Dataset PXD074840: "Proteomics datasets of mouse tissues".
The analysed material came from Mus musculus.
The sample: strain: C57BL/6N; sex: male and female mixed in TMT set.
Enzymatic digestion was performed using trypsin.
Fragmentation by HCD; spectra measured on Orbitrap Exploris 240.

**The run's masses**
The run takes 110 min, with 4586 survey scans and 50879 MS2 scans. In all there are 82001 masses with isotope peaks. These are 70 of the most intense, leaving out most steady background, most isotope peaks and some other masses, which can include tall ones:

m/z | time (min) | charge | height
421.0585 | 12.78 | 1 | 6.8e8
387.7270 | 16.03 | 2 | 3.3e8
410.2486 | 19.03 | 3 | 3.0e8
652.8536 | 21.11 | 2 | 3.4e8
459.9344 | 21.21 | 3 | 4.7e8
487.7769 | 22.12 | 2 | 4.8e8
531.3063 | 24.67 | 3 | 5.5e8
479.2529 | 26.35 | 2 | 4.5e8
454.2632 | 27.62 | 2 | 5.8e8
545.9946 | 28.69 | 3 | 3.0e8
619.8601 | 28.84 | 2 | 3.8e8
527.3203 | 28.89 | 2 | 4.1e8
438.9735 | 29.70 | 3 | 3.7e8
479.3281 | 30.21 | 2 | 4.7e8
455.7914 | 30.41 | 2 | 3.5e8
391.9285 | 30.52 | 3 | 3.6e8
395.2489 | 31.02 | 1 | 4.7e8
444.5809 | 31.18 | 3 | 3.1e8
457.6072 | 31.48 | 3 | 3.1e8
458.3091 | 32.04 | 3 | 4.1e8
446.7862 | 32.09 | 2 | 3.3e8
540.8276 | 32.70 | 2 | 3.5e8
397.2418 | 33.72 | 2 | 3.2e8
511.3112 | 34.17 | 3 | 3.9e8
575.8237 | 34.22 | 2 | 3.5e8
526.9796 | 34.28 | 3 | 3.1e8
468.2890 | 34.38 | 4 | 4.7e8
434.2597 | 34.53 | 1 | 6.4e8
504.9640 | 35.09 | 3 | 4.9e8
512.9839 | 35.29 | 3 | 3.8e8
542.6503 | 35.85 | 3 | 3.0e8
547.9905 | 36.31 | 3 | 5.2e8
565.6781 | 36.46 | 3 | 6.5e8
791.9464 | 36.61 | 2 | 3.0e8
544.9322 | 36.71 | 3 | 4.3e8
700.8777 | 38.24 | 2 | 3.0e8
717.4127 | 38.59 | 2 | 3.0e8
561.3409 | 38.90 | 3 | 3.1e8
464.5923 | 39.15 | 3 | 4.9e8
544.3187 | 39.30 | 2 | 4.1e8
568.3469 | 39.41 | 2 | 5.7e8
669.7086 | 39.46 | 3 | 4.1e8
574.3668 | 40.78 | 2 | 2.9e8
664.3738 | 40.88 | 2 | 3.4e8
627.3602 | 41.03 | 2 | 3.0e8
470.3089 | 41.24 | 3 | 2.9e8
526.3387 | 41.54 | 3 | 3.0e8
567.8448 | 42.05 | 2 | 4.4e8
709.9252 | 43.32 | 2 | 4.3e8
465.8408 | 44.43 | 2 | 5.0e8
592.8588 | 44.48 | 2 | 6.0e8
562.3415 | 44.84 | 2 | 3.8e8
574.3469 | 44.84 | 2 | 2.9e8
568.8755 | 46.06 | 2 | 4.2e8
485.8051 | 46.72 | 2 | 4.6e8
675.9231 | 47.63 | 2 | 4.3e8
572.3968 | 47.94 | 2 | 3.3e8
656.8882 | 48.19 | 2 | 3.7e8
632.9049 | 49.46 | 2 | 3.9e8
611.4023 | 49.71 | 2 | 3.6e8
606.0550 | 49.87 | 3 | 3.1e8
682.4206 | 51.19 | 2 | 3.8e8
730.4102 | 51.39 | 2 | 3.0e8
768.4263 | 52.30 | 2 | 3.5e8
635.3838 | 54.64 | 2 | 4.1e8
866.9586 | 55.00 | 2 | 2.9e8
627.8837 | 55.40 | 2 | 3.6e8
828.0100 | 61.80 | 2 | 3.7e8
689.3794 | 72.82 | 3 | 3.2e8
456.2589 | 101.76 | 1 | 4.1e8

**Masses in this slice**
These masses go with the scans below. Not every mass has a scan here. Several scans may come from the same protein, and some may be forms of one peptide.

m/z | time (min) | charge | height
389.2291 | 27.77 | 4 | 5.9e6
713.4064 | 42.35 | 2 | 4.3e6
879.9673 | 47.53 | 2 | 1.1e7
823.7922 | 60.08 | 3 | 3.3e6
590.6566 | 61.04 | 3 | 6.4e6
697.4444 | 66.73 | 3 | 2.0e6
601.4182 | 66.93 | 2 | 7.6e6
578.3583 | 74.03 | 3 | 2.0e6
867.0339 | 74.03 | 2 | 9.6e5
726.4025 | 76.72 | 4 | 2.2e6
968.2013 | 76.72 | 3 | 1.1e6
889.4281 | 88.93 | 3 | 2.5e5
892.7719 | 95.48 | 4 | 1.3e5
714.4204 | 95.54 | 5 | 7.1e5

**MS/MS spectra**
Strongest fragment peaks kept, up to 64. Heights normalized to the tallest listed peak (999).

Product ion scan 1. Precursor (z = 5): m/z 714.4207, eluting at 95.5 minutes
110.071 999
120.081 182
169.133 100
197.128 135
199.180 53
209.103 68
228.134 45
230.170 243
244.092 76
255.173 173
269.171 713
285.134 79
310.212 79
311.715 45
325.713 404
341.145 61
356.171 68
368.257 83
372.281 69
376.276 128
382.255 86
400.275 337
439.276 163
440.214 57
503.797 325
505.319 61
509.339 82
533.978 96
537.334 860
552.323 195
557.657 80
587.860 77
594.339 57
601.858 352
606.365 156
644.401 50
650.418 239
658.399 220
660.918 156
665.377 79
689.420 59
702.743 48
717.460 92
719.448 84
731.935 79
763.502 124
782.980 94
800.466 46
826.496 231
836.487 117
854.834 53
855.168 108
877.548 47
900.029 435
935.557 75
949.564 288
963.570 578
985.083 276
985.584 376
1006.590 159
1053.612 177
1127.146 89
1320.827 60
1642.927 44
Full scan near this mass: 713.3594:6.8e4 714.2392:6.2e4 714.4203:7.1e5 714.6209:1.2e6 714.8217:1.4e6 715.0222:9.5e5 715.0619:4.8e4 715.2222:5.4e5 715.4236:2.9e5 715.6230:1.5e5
Rank 1: [+229.1629]-GIHLINEPVIFHAVFSMIK[+229.1629]PFLTEK[+229.1629] - 0.99
From: Alpha-tocopherol transfer protein (Ttpa, Q8BWP5)
Assigned peaks: y1 at 376.276, y2 at 505.319, y3 at 606.365, y4 at 719.448, y6 at 963.570, y7 at 1320.827, y7^2 at 660.918, y8^2 at 717.460, y9^2 at 782.980, y10^2 at 826.496, y11^2 at 900.029, y12^2 at 949.564, y13^2 at 985.083, y14^2 at 1053.612, y14^3 at 702.743, y15^2 at 1127.146, y18^3 at 854.834, b2 at 400.275, b3 at 537.334, b3^2 at 269.171, b4 at 650.418, b4^2 at 325.713, b5 at 763.502, b5^2 at 382.255, b6 at 877.548, b6^2 at 439.276, b7 at 1006.590, b7^2 at 503.797, b8^2 at 552.323, b9^2 at 601.858, b10^2 at 658.399, b11^2 at 731.935, b12^2 at 800.466, b12^3 at 533.978, b13^3 at 557.657, a2 at 372.281, a3 at 509.339, internal-PV-28 at 169.133, internal-PV at 197.128, internal-HA at 209.103, internal-IN at 228.134, internal-NE at 244.092, internal-FH at 285.134, internal-PVI at 310.212, internal-NEP at 341.145, internal-FHA at 356.171, internal-NEPV at 440.214, internal-PVIFH at 594.339, internal-PVIFHA at 665.377, internal-SMIK[+229.1629] at 689.420, imm H at 110.071, imm F at 120.081, intact tag at 230.170, y18^3 13C at 855.168, y13^2 13C at 985.584

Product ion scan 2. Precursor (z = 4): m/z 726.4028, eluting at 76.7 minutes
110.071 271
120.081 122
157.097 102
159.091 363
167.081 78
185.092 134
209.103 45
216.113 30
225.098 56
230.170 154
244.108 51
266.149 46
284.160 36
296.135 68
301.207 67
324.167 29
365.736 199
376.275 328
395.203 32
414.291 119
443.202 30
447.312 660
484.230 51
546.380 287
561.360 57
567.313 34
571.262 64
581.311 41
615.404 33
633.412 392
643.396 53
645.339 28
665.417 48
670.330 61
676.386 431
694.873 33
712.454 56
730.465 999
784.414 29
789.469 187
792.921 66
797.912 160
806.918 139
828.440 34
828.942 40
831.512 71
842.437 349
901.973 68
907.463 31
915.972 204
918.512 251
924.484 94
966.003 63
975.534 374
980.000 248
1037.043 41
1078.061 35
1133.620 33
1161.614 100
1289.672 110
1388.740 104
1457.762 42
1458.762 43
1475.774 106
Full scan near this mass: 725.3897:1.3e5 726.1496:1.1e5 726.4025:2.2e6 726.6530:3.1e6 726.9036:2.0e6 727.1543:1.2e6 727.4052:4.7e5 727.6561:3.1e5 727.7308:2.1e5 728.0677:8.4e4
Rank 1: [+229.1629]-AIFDLEGWQVSHAFQITPSVAK[+229.1629] - 0.99
From: Alpha-tocopherol transfer protein (Ttpa, Q8BWP5)
Assigned peaks: y1 at 376.275, y2 at 447.312, y3 at 546.380, y4 at 633.412, y5 at 730.465, y5^2 at 365.736, y6 at 831.512, b1 at 301.207, b2 at 414.291, b3 at 561.360, b4 at 676.386, b5 at 789.469, b6 at 918.512, b7 at 975.534, b8 at 1161.614, b9 at 1289.672, b10 at 1388.740, b11 at 1475.774, b12^2 at 806.918, b13^2 at 842.437, b14^2 at 915.972, b15^2 at 980.000, y4-18 at 615.404, y5-18 at 712.454, b11-18 at 1457.762, b12-18^2 at 797.912, b14-17^2 at 907.463, b17-18^2 at 1078.061, a8 at 1133.620, internal-PS-28 at 157.097, internal-PS-18 at 167.081, internal-PS at 185.092, internal-HA at 209.103, internal-GW-28 at 216.113, internal-SH at 225.098, internal-GW at 244.108, internal-PSV-18 at 266.149, internal-PSV at 284.160, internal-SHA at 296.135, internal-VSH at 324.167, internal-VSHA at 395.203, internal-SHAF at 443.202, internal-HAFQ at 484.230, imm H at 110.071, imm F at 120.081, imm W at 159.091, intact tag at 230.170, b11-18 13C at 1458.762

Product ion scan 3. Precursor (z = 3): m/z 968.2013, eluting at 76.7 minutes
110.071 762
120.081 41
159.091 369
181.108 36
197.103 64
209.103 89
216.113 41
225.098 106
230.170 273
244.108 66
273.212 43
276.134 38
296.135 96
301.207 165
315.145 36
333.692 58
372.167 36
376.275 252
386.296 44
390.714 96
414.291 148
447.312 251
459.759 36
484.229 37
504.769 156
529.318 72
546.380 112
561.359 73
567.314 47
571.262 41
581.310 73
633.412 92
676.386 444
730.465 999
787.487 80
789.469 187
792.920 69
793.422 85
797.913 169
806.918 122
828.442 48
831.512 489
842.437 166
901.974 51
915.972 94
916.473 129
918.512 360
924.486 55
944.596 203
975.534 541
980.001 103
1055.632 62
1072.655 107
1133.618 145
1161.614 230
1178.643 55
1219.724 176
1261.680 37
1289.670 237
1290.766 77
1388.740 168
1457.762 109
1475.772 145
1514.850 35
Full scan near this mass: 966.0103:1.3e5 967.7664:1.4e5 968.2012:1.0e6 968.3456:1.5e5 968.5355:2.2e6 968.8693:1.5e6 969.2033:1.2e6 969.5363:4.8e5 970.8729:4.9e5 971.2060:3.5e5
Same neutral mass as scan 2, in a different charge state and at about the same time. Shared peaks include scan 2's b14^2, b15^2, y1, y2, y3, y4, y5 and y6.
Rank 1: [+229.1629]-AIFDLEGWQVSHAFQITPSVAK[+229.1629] - 0.99
From: Alpha-tocopherol transfer protein (Ttpa, Q8BWP5)
Assigned peaks: y1 at 376.275, y2 at 447.312, y3 at 546.380, y4 at 633.412, y5 at 730.465, y6 at 831.512, y7 at 944.596, y8 at 1072.655, y9 at 1219.724, y10 at 1290.766, y12 at 1514.850, b1 at 301.207, b2 at 414.291, b3 at 561.359, b4 at 676.386, b5 at 789.469, b6 at 918.512, b7 at 975.534, b8 at 1161.614, b9 at 1289.670, b10 at 1388.740, b11 at 1475.772, b12^2 at 806.918, b13^2 at 842.437, b14^2 at 915.972, b15^2 at 980.001, y8-17 at 1055.632, b11-18 at 1457.762, b12-18^2 at 797.913, a1 at 273.212, a2 at 386.296, a8 at 1133.618, a9 at 1261.680, internal-HA-28 at 181.108, internal-SH-28 at 197.103, internal-HA at 209.103, internal-GW-28 at 216.113, internal-SH at 225.098, internal-GW at 244.108, internal-FQ at 276.134, internal-SHA at 296.135, internal-WQ at 315.145, internal-GWQ at 372.167, internal-HAFQ at 484.229, imm H at 110.071, imm F at 120.081, imm W at 159.091, intact tag at 230.170, b14^2 13C at 916.473

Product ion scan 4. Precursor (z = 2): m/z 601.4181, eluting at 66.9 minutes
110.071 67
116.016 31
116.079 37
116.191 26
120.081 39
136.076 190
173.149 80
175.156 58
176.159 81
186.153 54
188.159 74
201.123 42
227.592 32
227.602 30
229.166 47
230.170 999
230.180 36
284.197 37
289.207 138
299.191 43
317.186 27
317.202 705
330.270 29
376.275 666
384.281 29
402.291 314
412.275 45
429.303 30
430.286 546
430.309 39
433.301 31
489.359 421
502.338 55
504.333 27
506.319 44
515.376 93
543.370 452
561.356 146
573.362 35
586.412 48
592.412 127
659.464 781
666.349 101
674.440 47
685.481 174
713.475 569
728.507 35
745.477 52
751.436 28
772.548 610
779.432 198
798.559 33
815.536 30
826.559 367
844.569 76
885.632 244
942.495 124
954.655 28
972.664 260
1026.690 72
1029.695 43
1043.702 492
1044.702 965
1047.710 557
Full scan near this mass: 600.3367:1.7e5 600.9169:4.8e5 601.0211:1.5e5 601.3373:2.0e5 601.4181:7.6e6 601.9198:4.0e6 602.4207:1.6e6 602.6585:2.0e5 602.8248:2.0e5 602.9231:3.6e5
Rank 1: [+229.1629]-SILGLLK[+229.1629] - 0.60; else none of these - 0.40
From: Alpha-tocopherol transfer protein (Ttpa, Q8BWP5) (or a close relative), if the peptide is right
Assigned peaks: y1 at 376.275, y2 at 489.359, y4 at 659.464, y5 at 772.548, y6 at 885.632, b1 at 317.202, b2 at 430.286, b3 at 543.370, b5 at 713.475, b6 at 826.559, b2-18 at 412.275, a1 at 289.207, a2 at 402.291, a3 at 515.376, a5 at 685.481, a6 at 798.559, parent-18^2 at 592.412, internal-ILG at 284.197, intact tag at 230.170

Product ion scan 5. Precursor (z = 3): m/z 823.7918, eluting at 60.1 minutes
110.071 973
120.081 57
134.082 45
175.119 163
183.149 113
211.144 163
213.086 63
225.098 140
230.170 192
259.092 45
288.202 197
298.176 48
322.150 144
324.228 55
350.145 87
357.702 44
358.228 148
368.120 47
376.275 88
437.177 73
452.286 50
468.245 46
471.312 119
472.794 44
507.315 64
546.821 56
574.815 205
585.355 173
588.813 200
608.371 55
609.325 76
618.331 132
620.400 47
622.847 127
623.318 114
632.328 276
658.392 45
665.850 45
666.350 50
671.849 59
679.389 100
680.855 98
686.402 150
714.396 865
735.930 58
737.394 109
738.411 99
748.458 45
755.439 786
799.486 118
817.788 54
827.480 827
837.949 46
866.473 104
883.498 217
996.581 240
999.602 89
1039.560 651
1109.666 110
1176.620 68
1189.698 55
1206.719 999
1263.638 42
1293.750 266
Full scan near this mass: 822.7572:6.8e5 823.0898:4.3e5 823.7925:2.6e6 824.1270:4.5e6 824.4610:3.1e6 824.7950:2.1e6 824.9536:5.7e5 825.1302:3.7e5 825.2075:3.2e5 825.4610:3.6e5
Rank 1: [+229.1629]-QLNELPDHSPLLQPGLAELR - 0.99
From: Alpha-tocopherol transfer protein (Ttpa, Q8BWP5)
Assigned peaks: y1 at 175.119, y2 at 288.202, y6 at 658.392, y7 at 755.439, y8 at 883.498, y9 at 996.581, y10 at 1109.666, y11 at 1206.719, y12 at 1293.750, b1 at 358.228, b2 at 471.312, b3 at 585.355, b4 at 714.396, b5 at 827.480, b7 at 1039.560, b8 at 1176.620, b8^2 at 588.813, b9^2 at 632.328, b10^2 at 680.855, b11^2 at 737.394, y7-17 at 738.411, y8-17 at 866.473, y10-17^2 at 546.821, y11-17 at 1189.698, b9-18^2 at 623.318, b10-18^2 at 671.849, a4 at 686.402, a5 at 799.486, parent-18^3 at 817.788, internal-LP-28 at 183.149, internal-LP at 211.144, internal-PD at 213.086, internal-HS at 225.098, internal-SPL at 298.176, internal-HSP at 322.150, internal-PLL at 324.228, internal-PDH at 350.145, internal-PDHS at 437.177, internal-PLLQ at 452.286, internal-PGLAE at 468.245, imm H at 110.071, intact tag at 230.170

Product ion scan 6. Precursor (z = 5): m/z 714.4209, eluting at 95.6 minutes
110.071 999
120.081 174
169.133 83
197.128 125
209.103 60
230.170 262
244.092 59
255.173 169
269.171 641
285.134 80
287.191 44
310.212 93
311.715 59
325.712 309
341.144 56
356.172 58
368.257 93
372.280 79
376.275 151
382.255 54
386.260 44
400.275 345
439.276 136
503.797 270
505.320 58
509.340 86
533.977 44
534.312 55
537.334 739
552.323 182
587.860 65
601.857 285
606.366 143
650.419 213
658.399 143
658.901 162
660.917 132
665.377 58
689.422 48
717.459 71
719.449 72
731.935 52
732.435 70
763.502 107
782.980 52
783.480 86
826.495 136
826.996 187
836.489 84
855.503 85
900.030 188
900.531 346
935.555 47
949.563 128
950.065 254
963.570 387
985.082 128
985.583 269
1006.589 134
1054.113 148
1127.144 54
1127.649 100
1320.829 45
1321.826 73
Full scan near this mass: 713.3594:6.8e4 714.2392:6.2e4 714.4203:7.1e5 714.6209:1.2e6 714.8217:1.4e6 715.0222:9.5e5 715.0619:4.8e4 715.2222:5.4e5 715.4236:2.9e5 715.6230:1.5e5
Same precursor as scan 1 and at about the same time. Recurring here: that scan's y7^2, y8^2, y9^2, y10^2, y11^2, y12^2, y13^2 and y15^2.
Rank 1: [+229.1629]-GIHLINEPVIFHAVFSMIK[+229.1629]PFLTEK[+229.1629] - 0.99
From: Alpha-tocopherol transfer protein (Ttpa, Q8BWP5)
Assigned peaks: y1 at 376.275, y2 at 505.320, y3 at 606.366, y4 at 719.449, y6 at 963.570, y7 at 1320.829, y7^2 at 660.917, y8^2 at 717.459, y9^2 at 782.980, y10^2 at 826.495, y11^2 at 900.030, y12^2 at 949.563, y13^2 at 985.082, y15^2 at 1127.144, b1 at 287.191, b2 at 400.275, b3 at 537.334, b3^2 at 269.171, b4 at 650.419, b4^2 at 325.712, b5 at 763.502, b5^2 at 382.255, b6^2 at 439.276, b7 at 1006.589, b7^2 at 503.797, b8^2 at 552.323, b9^2 at 601.857, b10^2 at 658.399, b11^2 at 731.935, b12^3 at 533.977, a2 at 372.280, a3 at 509.340, internal-PV-28 at 169.133, internal-PV at 197.128, internal-HA at 209.103, internal-NE at 244.092, internal-FH at 285.134, internal-PVI at 310.212, internal-NEP at 341.144, internal-FHA at 356.172, internal-PVIFHA at 665.377, internal-SMIK[+229.1629] at 689.422, imm H at 110.071, imm F at 120.081, intact tag at 230.170, b12^3 13C at 534.312, b10^2 13C at 658.901, b11^2 13C at 732.435, y9^2 13C at 783.480, y10^2 13C at 826.996, y11^2 13C at 900.531, y12^2 13C at 950.065, y13^2 13C at 985.583, y15^2 13C at 1127.649, y7 13C at 1321.826

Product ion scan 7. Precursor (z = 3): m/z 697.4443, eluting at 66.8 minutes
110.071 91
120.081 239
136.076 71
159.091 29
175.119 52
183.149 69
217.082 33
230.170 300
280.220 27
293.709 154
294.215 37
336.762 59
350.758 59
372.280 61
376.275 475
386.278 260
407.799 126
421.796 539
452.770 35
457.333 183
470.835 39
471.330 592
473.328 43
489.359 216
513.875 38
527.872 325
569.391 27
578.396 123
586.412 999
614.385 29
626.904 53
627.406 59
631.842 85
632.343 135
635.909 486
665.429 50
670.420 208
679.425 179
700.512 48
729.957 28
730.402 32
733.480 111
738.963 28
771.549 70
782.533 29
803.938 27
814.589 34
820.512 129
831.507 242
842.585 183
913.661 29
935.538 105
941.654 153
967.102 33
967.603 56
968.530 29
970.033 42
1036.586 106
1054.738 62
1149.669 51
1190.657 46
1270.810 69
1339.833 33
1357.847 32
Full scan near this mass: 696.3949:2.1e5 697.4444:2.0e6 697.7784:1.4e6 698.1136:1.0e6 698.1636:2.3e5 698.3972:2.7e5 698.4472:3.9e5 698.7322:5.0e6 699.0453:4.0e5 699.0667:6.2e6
Rank 1: [+229.1629]-K[+229.1629]IAAVLTDSFPLK[+229.1629] - 0.99
From: Alpha-tocopherol transfer protein (Ttpa, Q8BWP5)
Assigned peaks: y1 at 376.275, y2 at 489.359, y3 at 586.412, y3^2 at 293.709, y4 at 733.480, y5 at 820.512, y6 at 935.538, y7 at 1036.586, y8 at 1149.669, b1^2 at 294.215, b2 at 700.512, b2^2 at 350.758, b3 at 771.549, b3^2 at 386.278, b4 at 842.585, b4^2 at 421.796, b5 at 941.654, b5^2 at 471.330, b6 at 1054.738, b6^2 at 527.872, b7^2 at 578.396, b8 at 1270.810, b8^2 at 635.909, b9 at 1357.847, b9^2 at 679.425, y3-17 at 569.391, b8-18^2 at 626.904, b9-18 at 1339.833, b9-18^2 at 670.420, a4 at 814.589, a5 at 913.661, internal-TD at 217.082, imm F at 120.081, intact tag at 230.170, b8-18^2 13C at 627.406

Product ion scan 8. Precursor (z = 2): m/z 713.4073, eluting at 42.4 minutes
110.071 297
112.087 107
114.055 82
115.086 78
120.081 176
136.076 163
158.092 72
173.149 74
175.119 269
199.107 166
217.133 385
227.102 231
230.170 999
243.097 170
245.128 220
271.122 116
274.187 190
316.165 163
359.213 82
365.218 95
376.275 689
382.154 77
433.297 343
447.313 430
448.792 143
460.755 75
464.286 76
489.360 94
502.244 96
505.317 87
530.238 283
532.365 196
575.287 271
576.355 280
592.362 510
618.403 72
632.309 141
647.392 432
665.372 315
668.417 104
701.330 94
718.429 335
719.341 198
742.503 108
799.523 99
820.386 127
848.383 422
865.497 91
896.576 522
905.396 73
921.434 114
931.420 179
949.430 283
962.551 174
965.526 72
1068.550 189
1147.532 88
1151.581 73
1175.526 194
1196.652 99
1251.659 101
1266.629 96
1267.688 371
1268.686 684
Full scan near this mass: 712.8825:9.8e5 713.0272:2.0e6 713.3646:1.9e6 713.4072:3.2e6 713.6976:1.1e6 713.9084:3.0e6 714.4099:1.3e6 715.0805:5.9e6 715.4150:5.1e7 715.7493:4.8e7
Rank 1: [+42.0106]-AEMRPGPLVGK[+229.1629] - 0.99
From: Alpha-tocopherol transfer protein (Ttpa, Q8BWP5)
Assigned peaks: y1 at 376.275, y2 at 433.297, y3 at 532.365, y5 at 742.503, y6 at 799.523, y7 at 896.576, y7^2 at 448.792, y9^2 at 592.362, b1 at 114.055, b2 at 243.097, b4 at 530.238, a4 at 502.244, internal-PGPL at 365.218, internal-PGPLV at 464.286, imm R-17 at 112.087, intact tag at 230.170
Probable second peptide in the scan: [+229.1629]-ETDGSETPEPFAAEAK[+229.1629] (3+, m/z 713.03): y2 at 447.313, b3 at 575.287, y3 at 576.355, b4 at 632.309, y4 at 647.392, y5 at 718.429, b5 at 719.341, b6 at 848.383, y6 at 865.497, b7 at 949.430, y7 at 962.551, b9 at 1175.526

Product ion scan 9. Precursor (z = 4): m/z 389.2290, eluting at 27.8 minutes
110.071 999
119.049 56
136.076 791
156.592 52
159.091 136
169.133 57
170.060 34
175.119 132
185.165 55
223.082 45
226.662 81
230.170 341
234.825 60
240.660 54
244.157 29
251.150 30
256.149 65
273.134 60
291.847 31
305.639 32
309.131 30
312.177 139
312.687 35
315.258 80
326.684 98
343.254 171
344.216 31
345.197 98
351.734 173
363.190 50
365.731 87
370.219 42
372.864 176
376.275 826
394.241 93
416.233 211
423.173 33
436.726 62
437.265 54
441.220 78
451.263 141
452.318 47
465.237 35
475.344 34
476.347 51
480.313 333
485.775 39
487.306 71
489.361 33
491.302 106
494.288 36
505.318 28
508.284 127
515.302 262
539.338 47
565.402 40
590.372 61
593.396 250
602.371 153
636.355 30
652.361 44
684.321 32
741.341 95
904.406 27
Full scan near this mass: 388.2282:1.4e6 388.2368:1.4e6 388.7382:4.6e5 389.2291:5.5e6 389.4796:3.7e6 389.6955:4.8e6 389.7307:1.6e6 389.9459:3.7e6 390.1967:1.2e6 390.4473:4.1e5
Rank 1: [+229.1629]-IHLHGNNYK[+229.1629] - 0.99
From: Alpha-tocopherol transfer protein (Ttpa, Q8BWP5)
Assigned peaks: y1 at 376.275, y2 at 539.338, b1 at 343.254, b2 at 480.313, b2^2 at 240.660, b3 at 593.396, b4^2 at 365.731, b4^3 at 244.157, b5^2 at 394.241, b6^2 at 451.263, b7^2 at 508.284, y3-17 at 636.355, a1 at 315.258, a2 at 452.318, a3 at 565.402, internal-HL at 251.150, internal-HGN at 309.131, internal-HGNN at 423.173, imm H at 110.071, imm Y at 136.076, intact tag at 230.170
Probable second peptide in the scan: [+229.1629]-DAVHYGGWEHR (4+, m/z 389.70): y1 at 175.119, y2 at 312.177, b2 at 416.233, y3 at 441.220, b3 at 515.302, b4 at 652.361, y5 at 684.321, y6 at 741.341, y7 at 904.406

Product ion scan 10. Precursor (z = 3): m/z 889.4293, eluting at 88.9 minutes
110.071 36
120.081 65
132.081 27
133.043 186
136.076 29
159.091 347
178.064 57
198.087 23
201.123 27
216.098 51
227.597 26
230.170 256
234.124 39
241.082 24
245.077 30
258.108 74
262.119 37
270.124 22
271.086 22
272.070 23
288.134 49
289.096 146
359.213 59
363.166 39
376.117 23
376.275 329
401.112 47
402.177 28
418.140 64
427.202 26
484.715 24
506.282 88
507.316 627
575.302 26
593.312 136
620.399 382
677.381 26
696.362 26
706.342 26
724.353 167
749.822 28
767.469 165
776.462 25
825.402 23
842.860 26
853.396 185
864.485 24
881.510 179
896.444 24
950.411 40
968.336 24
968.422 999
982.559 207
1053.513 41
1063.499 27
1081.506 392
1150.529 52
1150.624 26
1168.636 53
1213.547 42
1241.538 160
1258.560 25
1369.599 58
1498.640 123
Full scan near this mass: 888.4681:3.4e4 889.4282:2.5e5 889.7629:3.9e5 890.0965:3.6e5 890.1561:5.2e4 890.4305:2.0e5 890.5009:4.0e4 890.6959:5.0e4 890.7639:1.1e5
Rank 1: [+229.1629]-EFSMEDIC[+57.0215]QEWTNFIMK[+229.1629] - 0.99
From: Alpha-tocopherol transfer protein (Ttpa, Q8BWP5)
Assigned peaks: y1 at 376.275, y2 at 507.316, y3 at 620.399, y4 at 767.469, y5 at 881.510, y6 at 982.559, y7 at 1168.636, b1 at 359.213, b2 at 506.282, b3 at 593.312, b4 at 724.353, b5 at 853.396, b6 at 968.422, b7 at 1081.506, b8 at 1241.538, b9 at 1369.599, b10 at 1498.640, y5-17 at 864.485, y7-18 at 1150.624, b3-18 at 575.302, b4-18 at 706.342, b6-18 at 950.411, b7-18 at 1063.499, a4 at 696.362, a5 at 825.402, a7 at 1053.513, a8 at 1213.547, internal-TN-18 at 198.087, internal-TN at 216.098, internal-NF-28 at 234.124, internal-ED at 245.077, internal-QE at 258.108, internal-NF at 262.119, internal-WT-18 at 270.124, internal-WT at 288.134, internal-C[+57.0215]Q at 289.096, internal-TNF at 363.166, internal-MED at 376.117, internal-IC[+57.0215]Q at 402.177, internal-C[+57.0215]QE at 418.140, imm F at 120.081, imm C(cam) at 133.043, imm W at 159.091, intact tag at 230.170

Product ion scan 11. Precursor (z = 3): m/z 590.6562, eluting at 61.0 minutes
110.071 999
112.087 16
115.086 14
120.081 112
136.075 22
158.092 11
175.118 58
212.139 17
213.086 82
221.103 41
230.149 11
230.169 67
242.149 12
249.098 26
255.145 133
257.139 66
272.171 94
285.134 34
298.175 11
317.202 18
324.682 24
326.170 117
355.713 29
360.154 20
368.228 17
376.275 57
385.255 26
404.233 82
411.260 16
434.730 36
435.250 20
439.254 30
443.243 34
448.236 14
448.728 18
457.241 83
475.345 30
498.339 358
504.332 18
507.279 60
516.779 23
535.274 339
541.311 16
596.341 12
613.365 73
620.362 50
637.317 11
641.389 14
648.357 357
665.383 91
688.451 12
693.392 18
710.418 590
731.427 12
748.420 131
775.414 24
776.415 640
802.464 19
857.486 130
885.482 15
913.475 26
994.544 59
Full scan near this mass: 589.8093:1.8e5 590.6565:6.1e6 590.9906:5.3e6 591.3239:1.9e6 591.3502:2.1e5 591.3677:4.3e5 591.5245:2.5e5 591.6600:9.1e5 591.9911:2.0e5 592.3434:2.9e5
Rank 1: [+229.1629]-SSMLQHFPDILPR - 0.99
From: Alpha-tocopherol transfer protein (Ttpa, Q8BWP5)
Assigned peaks: y1 at 175.118, y2 at 272.171, y3 at 385.255, y4 at 498.339, y5 at 613.365, y6 at 710.418, y6^2 at 355.713, y7 at 857.486, y8 at 994.544, b1 at 317.202, b2 at 404.233, b3 at 535.274, b4 at 648.357, b5 at 776.415, b6 at 913.475, b6^2 at 457.241, y1-17 at 158.092, y2-17 at 255.145, y3-17 at 368.228, y5-17 at 596.341, y6-17 at 693.392, b6-18^2 at 448.236, b6-17^2 at 448.728, a3 at 507.279, a4 at 620.362, a5 at 748.420, parent^2 at 885.482, internal-PD at 213.086, internal-LQ at 242.149, internal-HF-28 at 257.139, internal-HF at 285.134, internal-PDI at 326.170, internal-FPD at 360.154, internal-PDIL at 439.254, imm H at 110.071, imm R-17 at 112.087, imm F at 120.081, intact tag at 230.169

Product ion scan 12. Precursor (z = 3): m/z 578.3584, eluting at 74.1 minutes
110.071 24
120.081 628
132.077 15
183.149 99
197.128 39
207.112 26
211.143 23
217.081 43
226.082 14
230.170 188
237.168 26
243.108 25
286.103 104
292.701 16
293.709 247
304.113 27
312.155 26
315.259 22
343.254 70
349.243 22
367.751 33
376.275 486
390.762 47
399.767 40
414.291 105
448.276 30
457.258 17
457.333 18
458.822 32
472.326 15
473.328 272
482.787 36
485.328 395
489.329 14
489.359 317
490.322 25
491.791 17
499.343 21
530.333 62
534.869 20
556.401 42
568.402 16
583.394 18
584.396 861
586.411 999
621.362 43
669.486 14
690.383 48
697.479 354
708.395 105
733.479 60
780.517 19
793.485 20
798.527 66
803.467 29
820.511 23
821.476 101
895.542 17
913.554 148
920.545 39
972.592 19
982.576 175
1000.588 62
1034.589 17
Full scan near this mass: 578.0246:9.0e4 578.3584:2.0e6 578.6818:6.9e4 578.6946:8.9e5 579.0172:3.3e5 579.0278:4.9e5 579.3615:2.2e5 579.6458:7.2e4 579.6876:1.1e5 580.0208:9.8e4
Relative to scan 7, the neutral mass is about 357.26 Da lighter. The peaks in common include scan 7's y1, y2, y3, y3^2, y4 and y5. Moved by the same mass: scan 7's b2 to 343.254 (b1 here), b3 to 414.291 (b2 here), b4 to 485.328 (b3 here), b5 to 584.396 (b4 here), b6 to 697.479 (b5 here).
Rank 1: [+229.1629]-IAAVLTDSFPLK[+229.1629] - 0.99
From: Alpha-tocopherol transfer protein (Ttpa, Q8BWP5)
Assigned peaks: y1 at 376.275, y2 at 489.359, y3 at 586.411, y3^2 at 293.709, y4 at 733.479, y5 at 820.511, b1 at 343.254, b2 at 414.291, b3 at 485.328, b4 at 584.396, b5 at 697.479, b6 at 798.527, b7 at 913.554, b8 at 1000.588, y3-18 at 568.402, b6-18 at 780.517, b7-18 at 895.542, b8-18 at 982.576, a1 at 315.259, a3 at 457.333, a4 at 556.401, a5 at 669.486, a8 at 972.592, internal-PL-28 at 183.149, internal-PL at 211.143, internal-TD at 217.081, internal-TDS-18 at 286.103, internal-TDS at 304.113, imm F at 120.081, intact tag at 230.170

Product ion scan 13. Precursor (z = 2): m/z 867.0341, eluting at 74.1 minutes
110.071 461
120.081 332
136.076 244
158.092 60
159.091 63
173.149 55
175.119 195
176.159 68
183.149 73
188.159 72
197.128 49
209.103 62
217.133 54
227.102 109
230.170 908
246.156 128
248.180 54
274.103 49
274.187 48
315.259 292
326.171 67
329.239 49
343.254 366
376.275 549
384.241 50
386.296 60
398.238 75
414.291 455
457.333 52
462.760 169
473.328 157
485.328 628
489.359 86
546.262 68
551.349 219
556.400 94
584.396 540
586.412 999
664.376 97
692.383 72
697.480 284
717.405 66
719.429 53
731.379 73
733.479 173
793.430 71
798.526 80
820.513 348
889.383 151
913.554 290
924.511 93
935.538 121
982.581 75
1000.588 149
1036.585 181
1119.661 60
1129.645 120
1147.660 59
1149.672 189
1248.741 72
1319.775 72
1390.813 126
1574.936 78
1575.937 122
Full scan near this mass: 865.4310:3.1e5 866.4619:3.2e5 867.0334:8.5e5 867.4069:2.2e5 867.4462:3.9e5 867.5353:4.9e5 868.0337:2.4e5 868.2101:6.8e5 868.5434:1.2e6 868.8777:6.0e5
The same neutral mass as scan 12, in a different charge state and at about the same time. The peaks in common include scan 12's b6, b7, b8, y1, y2, y3, y4 and y5.
Rank 1: [+229.1629]-IAAVLTDSFPLK[+229.1629] - 0.99
From: Alpha-tocopherol transfer protein (Ttpa, Q8BWP5)
Assigned peaks: y1 at 376.275, y2 at 489.359, y3 at 586.412, y4 at 733.479, y5 at 820.513, y6 at 935.538, y7 at 1036.585, y8 at 1149.672, y9 at 1248.741, y10 at 1319.775, y11 at 1390.813, b1 at 343.254, b2 at 414.291, b3 at 485.328, b4 at 584.396, b5 at 697.480, b6 at 798.526, b7 at 913.554, b8 at 1000.588, b9 at 1147.660, b8-18 at 982.581, b9-18 at 1129.645, a1 at 315.259, a2 at 386.296, a3 at 457.333, a4 at 556.400, a9 at 1119.661, imm F at 120.081, intact tag at 230.170

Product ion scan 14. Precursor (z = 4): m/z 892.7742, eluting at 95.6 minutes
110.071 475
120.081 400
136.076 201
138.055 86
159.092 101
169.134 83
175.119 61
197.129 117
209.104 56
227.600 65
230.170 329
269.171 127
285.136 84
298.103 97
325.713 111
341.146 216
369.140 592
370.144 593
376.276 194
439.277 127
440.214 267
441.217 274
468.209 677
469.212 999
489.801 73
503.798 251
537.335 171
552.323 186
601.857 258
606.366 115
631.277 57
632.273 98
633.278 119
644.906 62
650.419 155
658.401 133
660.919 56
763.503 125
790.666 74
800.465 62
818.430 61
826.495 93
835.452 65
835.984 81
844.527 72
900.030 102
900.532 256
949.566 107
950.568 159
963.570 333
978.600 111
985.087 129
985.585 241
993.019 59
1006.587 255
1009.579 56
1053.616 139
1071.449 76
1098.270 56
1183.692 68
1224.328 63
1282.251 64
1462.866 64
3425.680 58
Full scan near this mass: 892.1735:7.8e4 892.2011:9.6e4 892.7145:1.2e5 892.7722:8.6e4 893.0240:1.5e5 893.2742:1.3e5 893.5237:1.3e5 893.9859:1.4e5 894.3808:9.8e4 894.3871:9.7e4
The same neutral mass as scan 6, at another charge and at about the same time. The peaks in common include that scan's y1, y3, y6, y7^2, y10^2, y11^2, y12^2 and y13^2.
Rank 1: [+229.1629]-GIHLINEPVIFHAVFSMIK[+229.1629]PFLTEK[+229.1629] - 0.99
From: Alpha-tocopherol transfer protein (Ttpa, Q8BWP5)
Assigned peaks: y1 at 376.276, y3 at 606.366, y6 at 963.570, y7^2 at 660.919, y10^2 at 826.495, y11^2 at 900.030, y12^2 at 949.566, y13^2 at 985.087, y14^2 at 1053.616, y16^2 at 1183.692, b3 at 537.335, b3^2 at 269.171, b4 at 650.419, b4^2 at 325.713, b5 at 763.503, b6^2 at 439.277, b7 at 1006.587, b7^2 at 503.798, b8^2 at 552.323, b9^2 at 601.857, b10^2 at 658.401, b11 at 1462.866, b12^2 at 800.465, b13^2 at 835.984, a7 at 978.600, internal-NEP at 341.146, internal-NEPV at 440.214, imm H at 110.071, imm F at 120.081, intact tag at 230.170, y13^2 13C at 985.585

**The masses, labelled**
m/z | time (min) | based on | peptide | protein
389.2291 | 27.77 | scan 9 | [+229.1629]-IHLHGNNYK[+229.1629] | Ttpa
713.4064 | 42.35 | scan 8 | [+42.0106]-AEMRPGPLVGK[+229.1629] | Ttpa
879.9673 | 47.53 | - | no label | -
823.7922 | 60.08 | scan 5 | [+229.1629]-QLNELPDHSPLLQPGLAELR | Ttpa
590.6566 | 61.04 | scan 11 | [+229.1629]-SSMLQHFPDILPR | Ttpa
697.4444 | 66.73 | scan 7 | [+229.1629]-K[+229.1629]IAAVLTDSFPLK[+229.1629] | Ttpa
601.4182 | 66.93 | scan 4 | [+229.1629]-SILGLLK[+229.1629] (uncertain) | Ttpa (or a close relative), if the peptide is right
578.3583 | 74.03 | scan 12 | [+229.1629]-IAAVLTDSFPLK[+229.1629] | Ttpa
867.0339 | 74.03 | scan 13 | [+229.1629]-IAAVLTDSFPLK[+229.1629] | Ttpa
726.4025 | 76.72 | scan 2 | [+229.1629]-AIFDLEGWQVSHAFQITPSVAK[+229.1629] | Ttpa
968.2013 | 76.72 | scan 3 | [+229.1629]-AIFDLEGWQVSHAFQITPSVAK[+229.1629] | Ttpa
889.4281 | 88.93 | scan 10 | [+229.1629]-EFSMEDIC[+57.0215]QEWTNFIMK[+229.1629] | Ttpa
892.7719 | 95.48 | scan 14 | [+229.1629]-GIHLINEPVIFHAVFSMIK[+229.1629]PFLTEK[+229.1629] | Ttpa
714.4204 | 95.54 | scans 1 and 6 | [+229.1629]-GIHLINEPVIFHAVFSMIK[+229.1629]PFLTEK[+229.1629] | Ttpa

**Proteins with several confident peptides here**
- Scans 1, 2, 3, 5, 6, 7, 8, 9, 10, 11, 12, 13 and 14: 9 peptides of Alpha-tocopherol transfer protein (Ttpa, Q8BWP5). These scans cover residues 2-32, 156-190, 193-217, 222-243 and 249-265 of its 278 residues. Scan 4 may belong here too.